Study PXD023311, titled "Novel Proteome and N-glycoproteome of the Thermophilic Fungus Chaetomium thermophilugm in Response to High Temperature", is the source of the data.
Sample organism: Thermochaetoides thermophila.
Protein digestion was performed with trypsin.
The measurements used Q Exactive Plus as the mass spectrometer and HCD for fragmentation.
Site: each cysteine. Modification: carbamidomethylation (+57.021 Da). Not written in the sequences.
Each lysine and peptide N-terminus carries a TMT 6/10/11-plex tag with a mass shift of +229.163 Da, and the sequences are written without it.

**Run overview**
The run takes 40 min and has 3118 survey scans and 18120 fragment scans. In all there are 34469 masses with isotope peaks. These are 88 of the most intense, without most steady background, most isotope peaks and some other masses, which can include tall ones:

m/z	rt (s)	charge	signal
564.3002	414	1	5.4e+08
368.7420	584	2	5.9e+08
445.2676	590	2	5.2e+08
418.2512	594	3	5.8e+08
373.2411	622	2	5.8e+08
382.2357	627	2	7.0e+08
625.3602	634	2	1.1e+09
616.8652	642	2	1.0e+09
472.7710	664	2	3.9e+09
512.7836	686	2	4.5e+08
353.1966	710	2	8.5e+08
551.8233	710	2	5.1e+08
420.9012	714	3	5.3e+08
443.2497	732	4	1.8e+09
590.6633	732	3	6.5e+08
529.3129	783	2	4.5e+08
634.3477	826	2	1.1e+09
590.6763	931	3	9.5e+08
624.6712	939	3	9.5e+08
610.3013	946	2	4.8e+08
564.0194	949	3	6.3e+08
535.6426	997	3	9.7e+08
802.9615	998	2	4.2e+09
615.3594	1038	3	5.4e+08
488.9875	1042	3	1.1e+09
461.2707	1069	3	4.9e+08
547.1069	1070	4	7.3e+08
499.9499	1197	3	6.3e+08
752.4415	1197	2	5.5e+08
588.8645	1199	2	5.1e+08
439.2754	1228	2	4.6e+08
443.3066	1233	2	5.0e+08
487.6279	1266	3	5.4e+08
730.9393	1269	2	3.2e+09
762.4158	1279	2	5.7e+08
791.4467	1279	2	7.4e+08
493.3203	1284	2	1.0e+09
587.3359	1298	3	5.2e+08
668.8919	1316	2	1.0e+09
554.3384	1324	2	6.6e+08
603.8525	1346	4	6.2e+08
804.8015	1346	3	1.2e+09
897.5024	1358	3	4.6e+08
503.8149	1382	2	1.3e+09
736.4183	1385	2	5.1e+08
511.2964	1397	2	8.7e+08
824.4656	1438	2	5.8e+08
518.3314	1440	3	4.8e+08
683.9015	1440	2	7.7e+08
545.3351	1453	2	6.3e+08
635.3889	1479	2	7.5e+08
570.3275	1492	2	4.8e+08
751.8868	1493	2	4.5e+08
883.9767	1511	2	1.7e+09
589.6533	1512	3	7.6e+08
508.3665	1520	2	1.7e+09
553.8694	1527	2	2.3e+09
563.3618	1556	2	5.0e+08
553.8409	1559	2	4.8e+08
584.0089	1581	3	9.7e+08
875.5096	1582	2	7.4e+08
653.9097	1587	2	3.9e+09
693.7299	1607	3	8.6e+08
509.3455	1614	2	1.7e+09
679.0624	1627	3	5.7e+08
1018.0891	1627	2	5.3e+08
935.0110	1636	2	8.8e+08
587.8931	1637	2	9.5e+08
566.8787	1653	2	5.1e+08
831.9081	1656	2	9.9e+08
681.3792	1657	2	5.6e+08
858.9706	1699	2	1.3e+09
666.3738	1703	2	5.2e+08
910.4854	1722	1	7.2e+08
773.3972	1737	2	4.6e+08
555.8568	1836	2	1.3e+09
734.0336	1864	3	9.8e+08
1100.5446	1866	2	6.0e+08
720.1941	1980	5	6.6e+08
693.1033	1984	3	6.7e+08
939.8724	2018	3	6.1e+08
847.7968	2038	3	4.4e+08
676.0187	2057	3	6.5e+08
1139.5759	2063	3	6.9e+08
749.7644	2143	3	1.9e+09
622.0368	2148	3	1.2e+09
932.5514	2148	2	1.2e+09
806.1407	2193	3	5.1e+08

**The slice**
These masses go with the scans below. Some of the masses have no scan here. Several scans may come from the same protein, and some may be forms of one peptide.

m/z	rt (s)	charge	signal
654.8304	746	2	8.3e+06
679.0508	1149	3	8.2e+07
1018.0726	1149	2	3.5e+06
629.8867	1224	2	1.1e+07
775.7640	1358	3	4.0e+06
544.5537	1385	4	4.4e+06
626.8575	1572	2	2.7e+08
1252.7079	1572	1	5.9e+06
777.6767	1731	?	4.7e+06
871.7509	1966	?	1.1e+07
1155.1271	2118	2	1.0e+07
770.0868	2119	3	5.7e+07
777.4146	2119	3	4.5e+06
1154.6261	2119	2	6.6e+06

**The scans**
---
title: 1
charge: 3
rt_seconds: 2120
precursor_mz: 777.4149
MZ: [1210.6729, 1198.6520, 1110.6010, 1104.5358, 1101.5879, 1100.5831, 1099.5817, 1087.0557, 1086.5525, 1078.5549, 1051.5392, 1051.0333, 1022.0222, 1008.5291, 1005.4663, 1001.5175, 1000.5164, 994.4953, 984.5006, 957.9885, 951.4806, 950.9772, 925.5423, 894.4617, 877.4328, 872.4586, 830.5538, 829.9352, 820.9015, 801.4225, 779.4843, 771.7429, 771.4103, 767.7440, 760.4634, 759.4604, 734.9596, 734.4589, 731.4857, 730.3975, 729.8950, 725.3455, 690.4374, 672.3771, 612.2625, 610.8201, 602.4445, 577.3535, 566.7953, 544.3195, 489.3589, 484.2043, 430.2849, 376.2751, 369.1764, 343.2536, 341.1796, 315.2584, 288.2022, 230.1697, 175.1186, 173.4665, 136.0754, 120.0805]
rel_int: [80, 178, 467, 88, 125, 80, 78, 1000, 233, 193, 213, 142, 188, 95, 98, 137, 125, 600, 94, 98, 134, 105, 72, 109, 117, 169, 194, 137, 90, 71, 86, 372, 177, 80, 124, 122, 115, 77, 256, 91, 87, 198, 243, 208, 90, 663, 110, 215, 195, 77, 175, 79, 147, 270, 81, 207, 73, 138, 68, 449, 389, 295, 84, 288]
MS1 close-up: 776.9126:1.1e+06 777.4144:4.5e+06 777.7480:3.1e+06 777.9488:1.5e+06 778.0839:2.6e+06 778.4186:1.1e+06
Marked peaks: 175.12 (y1), 288.20 (y2), 544.32 (y4), 672.38 (y5), 801.42 (y6), 872.46 (y7), 1000.52 (y8), 1099.58 (y9), 1198.65 (y10), 820.90 (y14^2+), 950.98 (y16^2+), 994.50 (y17^2+), 343.25 (b1), 430.28 (b2), 577.35 (b3), 690.44 (b4), 759.46 (b5-18), 315.26 (a1), 771.41 (precursor-18^3+), 771.74 (precursor-17^3+), 120.08 (F immonium), 230.17 (whole tag), 951.48 (y16^2+ 13C), 1001.52 (y8 13C), 1100.58 (y9 13C)
Potential peptides:
1) LSFISFADVVQAEQQQLR + a sodium ion in place of a proton (+21.982 Da) (site open) 90%
Source protein: Uncharacterized protein (CTHT_0062390, G0SE46, Chaetomium thermophilum)

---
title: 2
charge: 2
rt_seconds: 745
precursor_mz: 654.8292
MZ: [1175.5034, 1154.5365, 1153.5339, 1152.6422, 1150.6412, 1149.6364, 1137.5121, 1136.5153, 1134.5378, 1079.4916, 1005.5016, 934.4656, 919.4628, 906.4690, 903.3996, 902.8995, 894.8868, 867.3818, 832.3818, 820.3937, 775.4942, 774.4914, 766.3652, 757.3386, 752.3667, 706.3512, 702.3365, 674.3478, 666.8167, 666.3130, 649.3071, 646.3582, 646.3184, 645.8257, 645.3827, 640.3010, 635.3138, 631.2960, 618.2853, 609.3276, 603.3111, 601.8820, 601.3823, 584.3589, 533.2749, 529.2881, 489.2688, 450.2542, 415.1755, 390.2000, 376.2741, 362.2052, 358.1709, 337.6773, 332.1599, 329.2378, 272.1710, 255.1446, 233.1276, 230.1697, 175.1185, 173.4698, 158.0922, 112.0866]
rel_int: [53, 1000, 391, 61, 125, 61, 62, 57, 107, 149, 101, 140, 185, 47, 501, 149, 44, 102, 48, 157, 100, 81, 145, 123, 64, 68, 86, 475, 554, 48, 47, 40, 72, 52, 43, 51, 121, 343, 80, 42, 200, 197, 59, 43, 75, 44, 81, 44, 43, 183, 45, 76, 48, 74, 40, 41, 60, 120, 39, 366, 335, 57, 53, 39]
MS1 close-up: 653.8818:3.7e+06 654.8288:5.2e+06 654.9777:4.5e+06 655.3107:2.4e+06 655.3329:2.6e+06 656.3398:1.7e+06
Marked peaks: 175.12 (y1), 635.31 (y5), 706.35 (y6), 820.39 (y7), 919.46 (y8), 390.20 (b1), 489.27 (b2), 603.31 (b3), 674.35 (b4), 934.47 (b6), 1005.50 (b7), 1134.54 (b8), 158.09 (y1-17), 358.17 (y3-17), 618.29 (y5-17), 362.21 (a1), 646.36 (a4), 906.47 (a6), 645.83 (precursor-18^2+), 646.32 (precursor-17^2+), 332.16 (int APY), 112.09 (R-17 immonium), 230.17 (whole tag)
Potential peptides:
1) CVNAPYAER 99%
Source protein: Uncharacterized protein (CTHT_0074730, G0SI71, Chaetomium thermophilum)

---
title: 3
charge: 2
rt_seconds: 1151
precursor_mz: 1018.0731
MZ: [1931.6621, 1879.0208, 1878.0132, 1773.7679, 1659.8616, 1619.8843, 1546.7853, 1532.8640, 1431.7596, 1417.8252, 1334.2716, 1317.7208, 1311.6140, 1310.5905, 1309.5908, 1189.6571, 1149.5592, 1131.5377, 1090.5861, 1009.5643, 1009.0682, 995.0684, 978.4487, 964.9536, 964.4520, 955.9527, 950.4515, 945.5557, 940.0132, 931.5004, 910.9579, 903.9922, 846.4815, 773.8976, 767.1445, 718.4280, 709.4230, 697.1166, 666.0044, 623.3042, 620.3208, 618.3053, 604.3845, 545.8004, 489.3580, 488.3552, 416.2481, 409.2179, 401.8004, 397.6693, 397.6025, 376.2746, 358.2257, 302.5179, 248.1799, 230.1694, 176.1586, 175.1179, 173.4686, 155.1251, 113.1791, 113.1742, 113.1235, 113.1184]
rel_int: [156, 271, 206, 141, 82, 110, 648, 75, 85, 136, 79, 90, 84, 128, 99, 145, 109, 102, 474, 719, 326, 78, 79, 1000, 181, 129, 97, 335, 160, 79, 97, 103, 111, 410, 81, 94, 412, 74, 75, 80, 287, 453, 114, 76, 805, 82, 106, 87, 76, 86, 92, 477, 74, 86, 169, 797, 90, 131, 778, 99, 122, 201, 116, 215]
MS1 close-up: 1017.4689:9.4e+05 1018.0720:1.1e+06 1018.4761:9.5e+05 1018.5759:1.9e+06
Marked peaks: 376.27 (y1), 489.36 (y2), 604.38 (y3), 718.43 (y4), 846.48 (y5), 945.56 (y6), 1417.83 (y8), 709.42 (y8^2+), 1532.86 (y9), 1619.88 (y10), 416.25 (b1), 618.31 (b3), 1090.59 (b5), 545.80 (b5^2+), 1189.66 (b6), 1317.72 (b7), 1431.76 (b8), 1546.79 (b9), 773.90 (b9^2+), 1659.86 (b10), 1009.07 (precursor-18^2+), 1009.56 (precursor-17^2+), 230.17 (whole tag)
Potential peptides:
1) WSDKDVQNDIK 99%
Source protein: Endoplasmic reticulum chaperone BiP (CTHT_0044200, G0S916, Chaetomium thermophilum)

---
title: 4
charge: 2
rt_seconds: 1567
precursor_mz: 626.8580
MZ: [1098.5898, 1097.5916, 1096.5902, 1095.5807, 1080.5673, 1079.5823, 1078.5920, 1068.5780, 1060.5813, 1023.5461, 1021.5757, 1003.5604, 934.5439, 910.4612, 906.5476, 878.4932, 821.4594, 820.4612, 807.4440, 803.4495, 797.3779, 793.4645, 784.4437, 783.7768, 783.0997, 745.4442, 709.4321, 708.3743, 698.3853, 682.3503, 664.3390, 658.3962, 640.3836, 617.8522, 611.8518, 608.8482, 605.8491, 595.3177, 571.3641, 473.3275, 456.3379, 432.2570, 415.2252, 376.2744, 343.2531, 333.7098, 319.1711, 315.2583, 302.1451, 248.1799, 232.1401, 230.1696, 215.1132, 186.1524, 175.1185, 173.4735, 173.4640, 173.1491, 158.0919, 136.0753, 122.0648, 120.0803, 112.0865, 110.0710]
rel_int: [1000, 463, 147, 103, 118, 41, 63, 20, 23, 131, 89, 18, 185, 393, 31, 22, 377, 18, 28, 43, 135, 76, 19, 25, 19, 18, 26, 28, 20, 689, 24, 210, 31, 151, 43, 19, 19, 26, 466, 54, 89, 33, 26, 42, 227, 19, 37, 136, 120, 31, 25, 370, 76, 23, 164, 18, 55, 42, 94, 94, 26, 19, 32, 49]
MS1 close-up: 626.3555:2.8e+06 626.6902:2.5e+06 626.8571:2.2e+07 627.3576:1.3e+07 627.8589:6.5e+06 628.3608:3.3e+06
Marked peaks: 175.12 (y1), 232.14 (y2), 319.17 (y3), 432.26 (y4), 595.32 (y5), 682.35 (y6), 797.38 (y7), 910.46 (y8), 343.25 (b1), 456.34 (b2), 571.36 (b3), 658.40 (b4), 821.46 (b5), 934.54 (b6), 1021.58 (b7), 1078.59 (b8), 158.09 (y1-17), 215.11 (y2-17), 302.15 (y3-17), 415.23 (y4-17), 664.34 (y6-18), 640.38 (b4-18), 803.45 (b5-18), 1003.56 (b7-18), 1060.58 (b8-18), 315.26 (a1), 793.46 (a5), 906.55 (a6), 617.85 (precursor-18^2+), 112.09 (R-17 immonium), 136.08 (Y immonium), 230.17 (whole tag)
Potential peptides:
1) ILDSYLSGR 99%
Source protein: Formate dehydrogenase (FDH, G0SGU4, Chaetomium thermophilum)

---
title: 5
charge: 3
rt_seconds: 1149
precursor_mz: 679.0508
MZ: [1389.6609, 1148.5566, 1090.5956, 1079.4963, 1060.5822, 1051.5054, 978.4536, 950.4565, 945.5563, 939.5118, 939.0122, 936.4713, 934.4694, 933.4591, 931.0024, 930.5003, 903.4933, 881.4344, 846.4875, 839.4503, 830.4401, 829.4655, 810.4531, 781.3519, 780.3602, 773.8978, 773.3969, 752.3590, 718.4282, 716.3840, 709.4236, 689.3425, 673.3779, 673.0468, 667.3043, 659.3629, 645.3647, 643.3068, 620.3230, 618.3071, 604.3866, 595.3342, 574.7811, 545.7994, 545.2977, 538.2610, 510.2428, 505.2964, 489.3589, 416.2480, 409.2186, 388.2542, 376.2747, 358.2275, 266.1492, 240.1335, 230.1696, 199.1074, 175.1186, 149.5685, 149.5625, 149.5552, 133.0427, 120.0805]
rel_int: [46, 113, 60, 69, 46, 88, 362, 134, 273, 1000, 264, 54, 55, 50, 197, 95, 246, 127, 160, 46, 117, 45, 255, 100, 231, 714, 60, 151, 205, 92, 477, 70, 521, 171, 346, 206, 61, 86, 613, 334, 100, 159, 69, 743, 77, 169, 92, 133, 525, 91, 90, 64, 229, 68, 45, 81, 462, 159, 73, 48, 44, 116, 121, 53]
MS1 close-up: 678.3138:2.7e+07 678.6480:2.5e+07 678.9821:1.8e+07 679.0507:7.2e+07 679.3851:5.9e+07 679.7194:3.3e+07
The same neutral mass as scan 3, in a different charge state and at about the same time. Shared peaks include that scan's b9^2+, y1, y2, y3, y4, y5, y6 and y8^2+.
Marked peaks: 376.27 (y1), 489.36 (y2), 604.39 (y3), 718.43 (y4), 846.49 (y5), 945.56 (y6), 1060.58 (y7), 709.42 (y8^2+), 810.45 (y10^2+), 416.25 (b1), 618.31 (b3), 1090.60 (b5), 545.80 (b5^2+), 595.33 (b6^2+), 659.36 (b7^2+), 716.38 (b8^2+), 773.90 (b9^2+), 830.44 (b10^2+), 829.47 (y5-17), 388.25 (a1), 673.05 (precursor-18^3+), 673.38 (precursor-17^3+), 230.17 (whole tag)
Potential peptides:
1) WSDKDVQNDIK 99%
Source protein: Endoplasmic reticulum chaperone BiP (CTHT_0044200, G0S916, Chaetomium thermophilum)

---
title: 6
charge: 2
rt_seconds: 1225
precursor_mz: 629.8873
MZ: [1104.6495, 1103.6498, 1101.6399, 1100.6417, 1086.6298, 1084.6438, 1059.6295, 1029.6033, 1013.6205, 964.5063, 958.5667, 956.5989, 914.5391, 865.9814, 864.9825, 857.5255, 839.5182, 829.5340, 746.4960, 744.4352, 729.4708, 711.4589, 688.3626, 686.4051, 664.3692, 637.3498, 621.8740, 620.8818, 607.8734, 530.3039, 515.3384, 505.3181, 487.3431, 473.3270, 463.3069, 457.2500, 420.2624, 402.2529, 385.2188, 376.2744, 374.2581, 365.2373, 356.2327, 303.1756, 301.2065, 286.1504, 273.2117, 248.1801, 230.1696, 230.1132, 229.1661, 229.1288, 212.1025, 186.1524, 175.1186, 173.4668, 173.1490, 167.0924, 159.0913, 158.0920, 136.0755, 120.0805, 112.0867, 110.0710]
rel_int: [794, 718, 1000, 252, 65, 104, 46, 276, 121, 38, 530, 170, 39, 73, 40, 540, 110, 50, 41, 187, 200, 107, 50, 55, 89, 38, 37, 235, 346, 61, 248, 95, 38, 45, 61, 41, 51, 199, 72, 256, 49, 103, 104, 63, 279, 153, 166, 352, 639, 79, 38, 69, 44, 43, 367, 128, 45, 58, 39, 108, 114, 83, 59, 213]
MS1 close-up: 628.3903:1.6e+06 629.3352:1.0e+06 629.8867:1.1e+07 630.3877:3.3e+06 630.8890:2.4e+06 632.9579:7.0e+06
Marked peaks: 175.12 (y1), 303.18 (y3), 530.30 (y5), 744.44 (y7), 958.57 (y9), 301.21 (b1), 402.25 (b2), 515.34 (b3), 729.47 (b5), 857.53 (b6), 956.60 (b7), 1013.62 (b8), 1084.64 (b9), 158.09 (y1-17), 229.13 (y2-17), 286.15 (y3-17), 385.22 (y4-17), 420.26 (y8-18^2+), 711.46 (b5-18), 839.52 (b6-18), 273.21 (a1), 374.26 (a2), 487.34 (a3), 829.53 (a6), 620.88 (precursor-18^2+), 112.09 (R-17 immonium), 230.17 (whole tag)
Potential peptides:
1) ATLLTQVGAR 99%
Source protein: Phosphatase 2C-like protein (CTHT_0026620, G0S6L3, Chaetomium thermophilum)

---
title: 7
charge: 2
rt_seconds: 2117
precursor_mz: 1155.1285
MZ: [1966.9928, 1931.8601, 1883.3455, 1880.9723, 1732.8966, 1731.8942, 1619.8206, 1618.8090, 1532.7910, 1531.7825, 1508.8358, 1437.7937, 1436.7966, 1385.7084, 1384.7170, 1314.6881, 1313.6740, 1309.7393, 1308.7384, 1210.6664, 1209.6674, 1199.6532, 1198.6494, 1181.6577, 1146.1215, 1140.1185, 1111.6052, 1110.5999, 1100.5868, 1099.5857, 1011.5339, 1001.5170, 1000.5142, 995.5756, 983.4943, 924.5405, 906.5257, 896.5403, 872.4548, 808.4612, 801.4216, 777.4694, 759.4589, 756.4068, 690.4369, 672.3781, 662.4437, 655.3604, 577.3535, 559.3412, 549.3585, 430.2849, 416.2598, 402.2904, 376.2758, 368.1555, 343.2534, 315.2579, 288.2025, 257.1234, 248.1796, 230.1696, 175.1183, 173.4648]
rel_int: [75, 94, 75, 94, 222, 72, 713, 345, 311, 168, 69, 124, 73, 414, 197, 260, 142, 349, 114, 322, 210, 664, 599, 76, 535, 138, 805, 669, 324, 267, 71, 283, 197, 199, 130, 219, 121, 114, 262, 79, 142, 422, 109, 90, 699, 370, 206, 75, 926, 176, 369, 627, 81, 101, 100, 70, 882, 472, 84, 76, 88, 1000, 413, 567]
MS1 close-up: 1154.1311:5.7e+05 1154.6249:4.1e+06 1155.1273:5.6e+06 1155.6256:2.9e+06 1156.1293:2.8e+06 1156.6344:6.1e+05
Marked peaks: 175.12 (y1), 288.20 (y2), 416.26 (y3), 672.38 (y5), 801.42 (y6), 872.45 (y7), 1000.51 (y8), 1099.59 (y9), 1198.65 (y10), 1313.67 (y11), 1384.72 (y12), 1531.78 (y13), 1618.81 (y14), 1731.89 (y15), 983.49 (y17^2+), 343.25 (b1), 430.28 (b2), 577.35 (b3), 690.44 (b4), 777.47 (b5), 924.54 (b6), 995.58 (b7), 1110.60 (b8), 1209.67 (b9), 1308.74 (b10), 1436.80 (b11), 559.34 (b3-18), 759.46 (b5-18), 906.53 (b6-18), 315.26 (a1), 402.29 (a2), 549.36 (a3), 662.44 (a4), 896.54 (a6), 1146.12 (precursor-17^2+), 257.12 (int QQ), 230.17 (whole tag), 1001.52 (y8 13C), 1100.59 (y9 13C), 1111.61 (b8 13C), 1199.65 (y10 13C), 1210.67 (b9 13C), 1309.74 (b10 13C), 1314.69 (y11 13C), 1385.71 (y12 13C), 1437.79 (b11 13C), 1532.79 (y13 13C), 1619.82 (y14 13C), 1732.90 (y15 13C)
Potential peptides:
1) LSFISFADVVQAEQQQLR isolated at M+1 99%
Source protein: Uncharacterized protein (CTHT_0062390, G0SE46, Chaetomium thermophilum)

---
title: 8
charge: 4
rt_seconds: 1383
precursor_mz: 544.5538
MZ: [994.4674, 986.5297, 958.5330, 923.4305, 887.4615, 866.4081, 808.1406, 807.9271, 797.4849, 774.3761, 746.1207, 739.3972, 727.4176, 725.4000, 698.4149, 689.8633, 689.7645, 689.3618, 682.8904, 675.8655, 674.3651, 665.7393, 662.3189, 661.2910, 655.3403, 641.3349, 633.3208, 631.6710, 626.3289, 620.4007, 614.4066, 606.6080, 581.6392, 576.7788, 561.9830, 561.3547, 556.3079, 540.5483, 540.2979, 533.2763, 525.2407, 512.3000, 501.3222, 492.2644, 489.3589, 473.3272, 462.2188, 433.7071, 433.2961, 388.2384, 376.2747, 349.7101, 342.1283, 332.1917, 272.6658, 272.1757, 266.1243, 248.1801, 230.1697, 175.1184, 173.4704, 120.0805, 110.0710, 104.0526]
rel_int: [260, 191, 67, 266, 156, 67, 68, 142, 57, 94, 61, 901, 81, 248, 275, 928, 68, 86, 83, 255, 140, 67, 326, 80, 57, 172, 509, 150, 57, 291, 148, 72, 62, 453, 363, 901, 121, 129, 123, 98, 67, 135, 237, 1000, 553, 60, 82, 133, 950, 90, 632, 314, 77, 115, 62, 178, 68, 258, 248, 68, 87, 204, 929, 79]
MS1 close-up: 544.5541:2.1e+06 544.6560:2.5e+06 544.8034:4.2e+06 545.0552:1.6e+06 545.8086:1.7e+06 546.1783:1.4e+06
Marked peaks: 376.27 (y1), 433.30 (y2), 561.35 (y3), 698.41 (y4), 349.71 (y4^2+), 797.48 (y5), 682.89 (y10^2+), 561.98 (y12^3+), 492.26 (b2), 576.78 (b7^2+), 633.32 (b8^2+), 689.86 (b9^2+), 739.40 (b10^2+), 807.93 (b11^2+), 581.64 (b12^3+), 272.67 (y3-17^2+), 540.30 (precursor-17^4+), 266.12 (int HQ), 342.13 (int PED), 110.07 (H immonium), 120.08 (F immonium), 230.17 (whole tag), 540.55 (precursor-17^4+ 13C)
Potential peptides:
1) FDYRPEDLIVHQGK 99%
Source protein: Formate dehydrogenase (FDH, G0SGU4, Chaetomium thermophilum)

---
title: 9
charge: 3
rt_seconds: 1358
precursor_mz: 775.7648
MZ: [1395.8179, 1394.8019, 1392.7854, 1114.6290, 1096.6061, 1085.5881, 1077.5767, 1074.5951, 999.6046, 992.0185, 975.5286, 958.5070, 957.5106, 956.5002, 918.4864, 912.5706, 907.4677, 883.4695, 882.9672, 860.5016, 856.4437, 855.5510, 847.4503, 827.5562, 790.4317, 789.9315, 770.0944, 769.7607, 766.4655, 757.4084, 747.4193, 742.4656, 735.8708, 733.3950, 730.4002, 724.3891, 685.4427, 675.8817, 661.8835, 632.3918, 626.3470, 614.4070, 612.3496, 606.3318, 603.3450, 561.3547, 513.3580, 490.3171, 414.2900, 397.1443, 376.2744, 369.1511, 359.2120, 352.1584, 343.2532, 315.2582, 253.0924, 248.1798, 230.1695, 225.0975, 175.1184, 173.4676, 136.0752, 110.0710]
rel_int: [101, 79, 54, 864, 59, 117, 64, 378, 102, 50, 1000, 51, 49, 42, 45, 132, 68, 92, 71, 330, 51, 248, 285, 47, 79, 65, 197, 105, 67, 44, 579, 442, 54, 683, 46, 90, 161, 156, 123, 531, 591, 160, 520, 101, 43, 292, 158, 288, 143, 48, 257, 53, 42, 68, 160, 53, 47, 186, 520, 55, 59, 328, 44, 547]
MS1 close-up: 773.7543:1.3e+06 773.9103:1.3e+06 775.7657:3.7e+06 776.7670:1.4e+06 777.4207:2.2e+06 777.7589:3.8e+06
Marked peaks: 376.27 (y1), 490.32 (y2), 561.35 (y3), 632.39 (y4), 747.42 (y5), 860.50 (y6), 975.53 (y7), 1074.60 (y8), 606.33 (y9^2+), 735.87 (y12^2+), 856.44 (y15^2+), 956.50 (y17^2+), 992.02 (y18^2+), 343.25 (b1), 414.29 (b2), 513.36 (b3), 614.41 (b4), 685.44 (b5), 742.47 (b6), 855.55 (b7), 912.57 (b8), 999.60 (b9), 1114.63 (b10), 626.35 (b11^2+), 675.88 (b12^2+), 733.40 (b13^2+), 789.93 (b14^2+), 847.45 (b15^2+), 882.97 (b16^2+), 918.49 (b17^2+), 957.51 (y7-18), 958.51 (y7-17), 724.39 (b13-18^2+), 315.26 (a1), 827.56 (a7), 769.76 (precursor-18^3+), 770.09 (precursor-17^3+), 225.10 (int DH-28), 253.09 (int DH), 352.16 (int DHV), 397.14 (int GSDH), 110.07 (H immonium), 230.17 (whole tag), 790.43 (b14^2+ 13C), 883.47 (b16^2+ 13C)
Potential peptides:
1) LAVTAGIGSDHVDLDAANK 99%
Source protein: Formate dehydrogenase (FDH, G0SGU4, Chaetomium thermophilum)

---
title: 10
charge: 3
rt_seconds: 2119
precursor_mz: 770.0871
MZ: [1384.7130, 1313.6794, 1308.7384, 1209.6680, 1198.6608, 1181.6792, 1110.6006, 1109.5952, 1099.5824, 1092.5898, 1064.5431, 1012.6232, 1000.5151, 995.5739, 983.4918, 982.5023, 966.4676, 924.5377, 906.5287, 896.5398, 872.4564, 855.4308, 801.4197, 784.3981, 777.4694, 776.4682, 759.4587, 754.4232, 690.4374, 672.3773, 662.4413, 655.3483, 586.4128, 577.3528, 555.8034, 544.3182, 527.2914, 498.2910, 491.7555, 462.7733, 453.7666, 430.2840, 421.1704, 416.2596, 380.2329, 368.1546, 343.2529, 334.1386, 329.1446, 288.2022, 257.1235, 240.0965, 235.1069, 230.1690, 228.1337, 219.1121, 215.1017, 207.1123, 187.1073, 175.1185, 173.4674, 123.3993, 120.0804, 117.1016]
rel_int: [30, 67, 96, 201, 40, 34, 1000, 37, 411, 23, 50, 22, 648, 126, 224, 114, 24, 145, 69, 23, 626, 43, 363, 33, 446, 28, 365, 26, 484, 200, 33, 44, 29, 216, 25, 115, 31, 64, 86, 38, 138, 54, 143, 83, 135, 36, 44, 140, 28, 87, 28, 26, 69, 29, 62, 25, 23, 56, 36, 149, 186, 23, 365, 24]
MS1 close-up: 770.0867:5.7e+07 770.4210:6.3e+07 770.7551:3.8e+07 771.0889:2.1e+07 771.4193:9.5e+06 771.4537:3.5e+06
Against scan 1, the neutral mass is about 21.98 Da lighter. Recurring here: scan 1's y2, y4, y5, y6, y7, y8, y9 and y10.
Marked peaks: 175.12 (y1), 288.20 (y2), 416.26 (y3), 544.32 (y4), 672.38 (y5), 801.42 (y6), 872.46 (y7), 1000.52 (y8), 1099.58 (y9), 1198.66 (y10), 1313.68 (y11), 1384.71 (y12), 343.25 (b1), 430.28 (b2), 577.35 (b3), 690.44 (b4), 777.47 (b5), 924.54 (b6), 995.57 (b7), 1110.60 (b8), 1209.67 (b9), 1308.74 (b10), 527.29 (y4-17), 655.35 (y5-17), 784.40 (y6-17), 855.43 (y7-17), 982.50 (y8-18), 491.76 (y8-18^2+), 759.46 (b5-18), 906.53 (b6-18), 1092.59 (b8-18), 662.44 (a4), 896.54 (a6), 1181.68 (a9), 187.11 (int DV-28), 207.11 (int SF-28), 215.10 (int DV), 219.11 (int FA), 228.13 (int VQ), 235.11 (int SF), 257.12 (int QQ), 329.14 (int QAE), 334.14 (int FAD), 421.17 (int SFAD), 120.08 (F immonium), 230.17 (whole tag)
Potential peptides:
1) LSFISFADVVQAEQQQLR 99%
Source protein: Uncharacterized protein (CTHT_0062390, G0SE46, Chaetomium thermophilum)

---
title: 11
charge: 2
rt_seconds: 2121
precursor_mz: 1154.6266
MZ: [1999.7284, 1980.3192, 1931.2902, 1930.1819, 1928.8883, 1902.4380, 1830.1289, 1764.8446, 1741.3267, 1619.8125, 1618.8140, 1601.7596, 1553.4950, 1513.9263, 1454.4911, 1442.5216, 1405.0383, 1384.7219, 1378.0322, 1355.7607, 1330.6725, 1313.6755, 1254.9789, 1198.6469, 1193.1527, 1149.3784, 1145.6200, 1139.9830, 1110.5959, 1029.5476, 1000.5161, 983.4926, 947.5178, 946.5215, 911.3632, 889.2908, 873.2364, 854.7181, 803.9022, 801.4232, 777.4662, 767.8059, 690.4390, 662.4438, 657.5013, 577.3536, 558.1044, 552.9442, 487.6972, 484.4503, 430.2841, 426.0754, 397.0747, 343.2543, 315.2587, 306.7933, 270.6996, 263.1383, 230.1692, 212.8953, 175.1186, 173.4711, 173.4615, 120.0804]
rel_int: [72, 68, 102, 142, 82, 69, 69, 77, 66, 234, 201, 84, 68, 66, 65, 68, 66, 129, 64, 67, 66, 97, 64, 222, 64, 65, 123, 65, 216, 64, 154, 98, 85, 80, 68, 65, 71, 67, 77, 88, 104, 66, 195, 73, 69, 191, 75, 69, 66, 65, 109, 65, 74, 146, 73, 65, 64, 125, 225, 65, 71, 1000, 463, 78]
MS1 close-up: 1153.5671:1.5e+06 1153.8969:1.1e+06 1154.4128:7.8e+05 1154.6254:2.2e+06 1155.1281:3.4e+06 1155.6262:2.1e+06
The same neutral mass as scan 10, at another charge and at about the same time. The peaks in common include that scan's b5, b8, y1, y6, y8, y10, y11 and y12.
Marked peaks: 175.12 (y1), 801.42 (y6), 1000.52 (y8), 1198.65 (y10), 1313.68 (y11), 1384.72 (y12), 1618.81 (y14), 983.49 (y17^2+), 343.25 (b1), 430.28 (b2), 577.35 (b3), 690.44 (b4), 777.47 (b5), 1110.60 (b8), 315.26 (a1), 662.44 (a4), 1145.62 (precursor-18^2+), 120.08 (F immonium), 230.17 (whole tag), 1619.81 (y14 13C)
Potential peptides:
1) LSFISFADVVQAEQQQLR 99%
Source protein: Uncharacterized protein (CTHT_0062390, G0SE46, Chaetomium thermophilum)

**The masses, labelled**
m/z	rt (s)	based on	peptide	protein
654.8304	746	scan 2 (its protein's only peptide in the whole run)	CVNAPYAER	Uncharacterized protein (G0SI71) (rests on one peptide)
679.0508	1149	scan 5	WSDKDVQNDIK	Endoplasmic reticulum chaperone BiP (G0S916)
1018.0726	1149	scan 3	WSDKDVQNDIK	Endoplasmic reticulum chaperone BiP (G0S916)
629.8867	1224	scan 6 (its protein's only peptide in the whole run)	ATLLTQVGAR	Phosphatase 2C-like protein (G0S6L3) (rests on one peptide)
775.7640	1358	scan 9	LAVTAGIGSDHVDLDAANK	FDH
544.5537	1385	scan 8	FDYRPEDLIVHQGK	FDH
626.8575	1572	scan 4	ILDSYLSGR	FDH
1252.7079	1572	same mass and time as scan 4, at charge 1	ILDSYLSGR	FDH
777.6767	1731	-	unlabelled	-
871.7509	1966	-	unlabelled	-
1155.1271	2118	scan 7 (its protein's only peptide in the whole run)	LSFISFADVVQAEQQQLR isolated at M+1	Uncharacterized protein (G0SE46) (rests on one peptide)
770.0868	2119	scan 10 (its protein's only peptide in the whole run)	LSFISFADVVQAEQQQLR	Uncharacterized protein (G0SE46) (rests on one peptide)
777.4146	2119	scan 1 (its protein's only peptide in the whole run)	LSFISFADVVQAEQQQLR with a sodium ion in place of a proton (+21.982 Da) (unlocalised)	Uncharacterized protein (G0SE46) (rests on one peptide)
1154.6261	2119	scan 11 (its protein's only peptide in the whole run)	LSFISFADVVQAEQQQLR	Uncharacterized protein (G0SE46) (rests on one peptide)

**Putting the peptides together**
- Scans 4, 8 and 9: 3 peptides of Formate dehydrogenase (FDH, G0SGU4, Chaetomium thermophilum). These scans cover residues 88-106 and 331-353 of its 370 residues.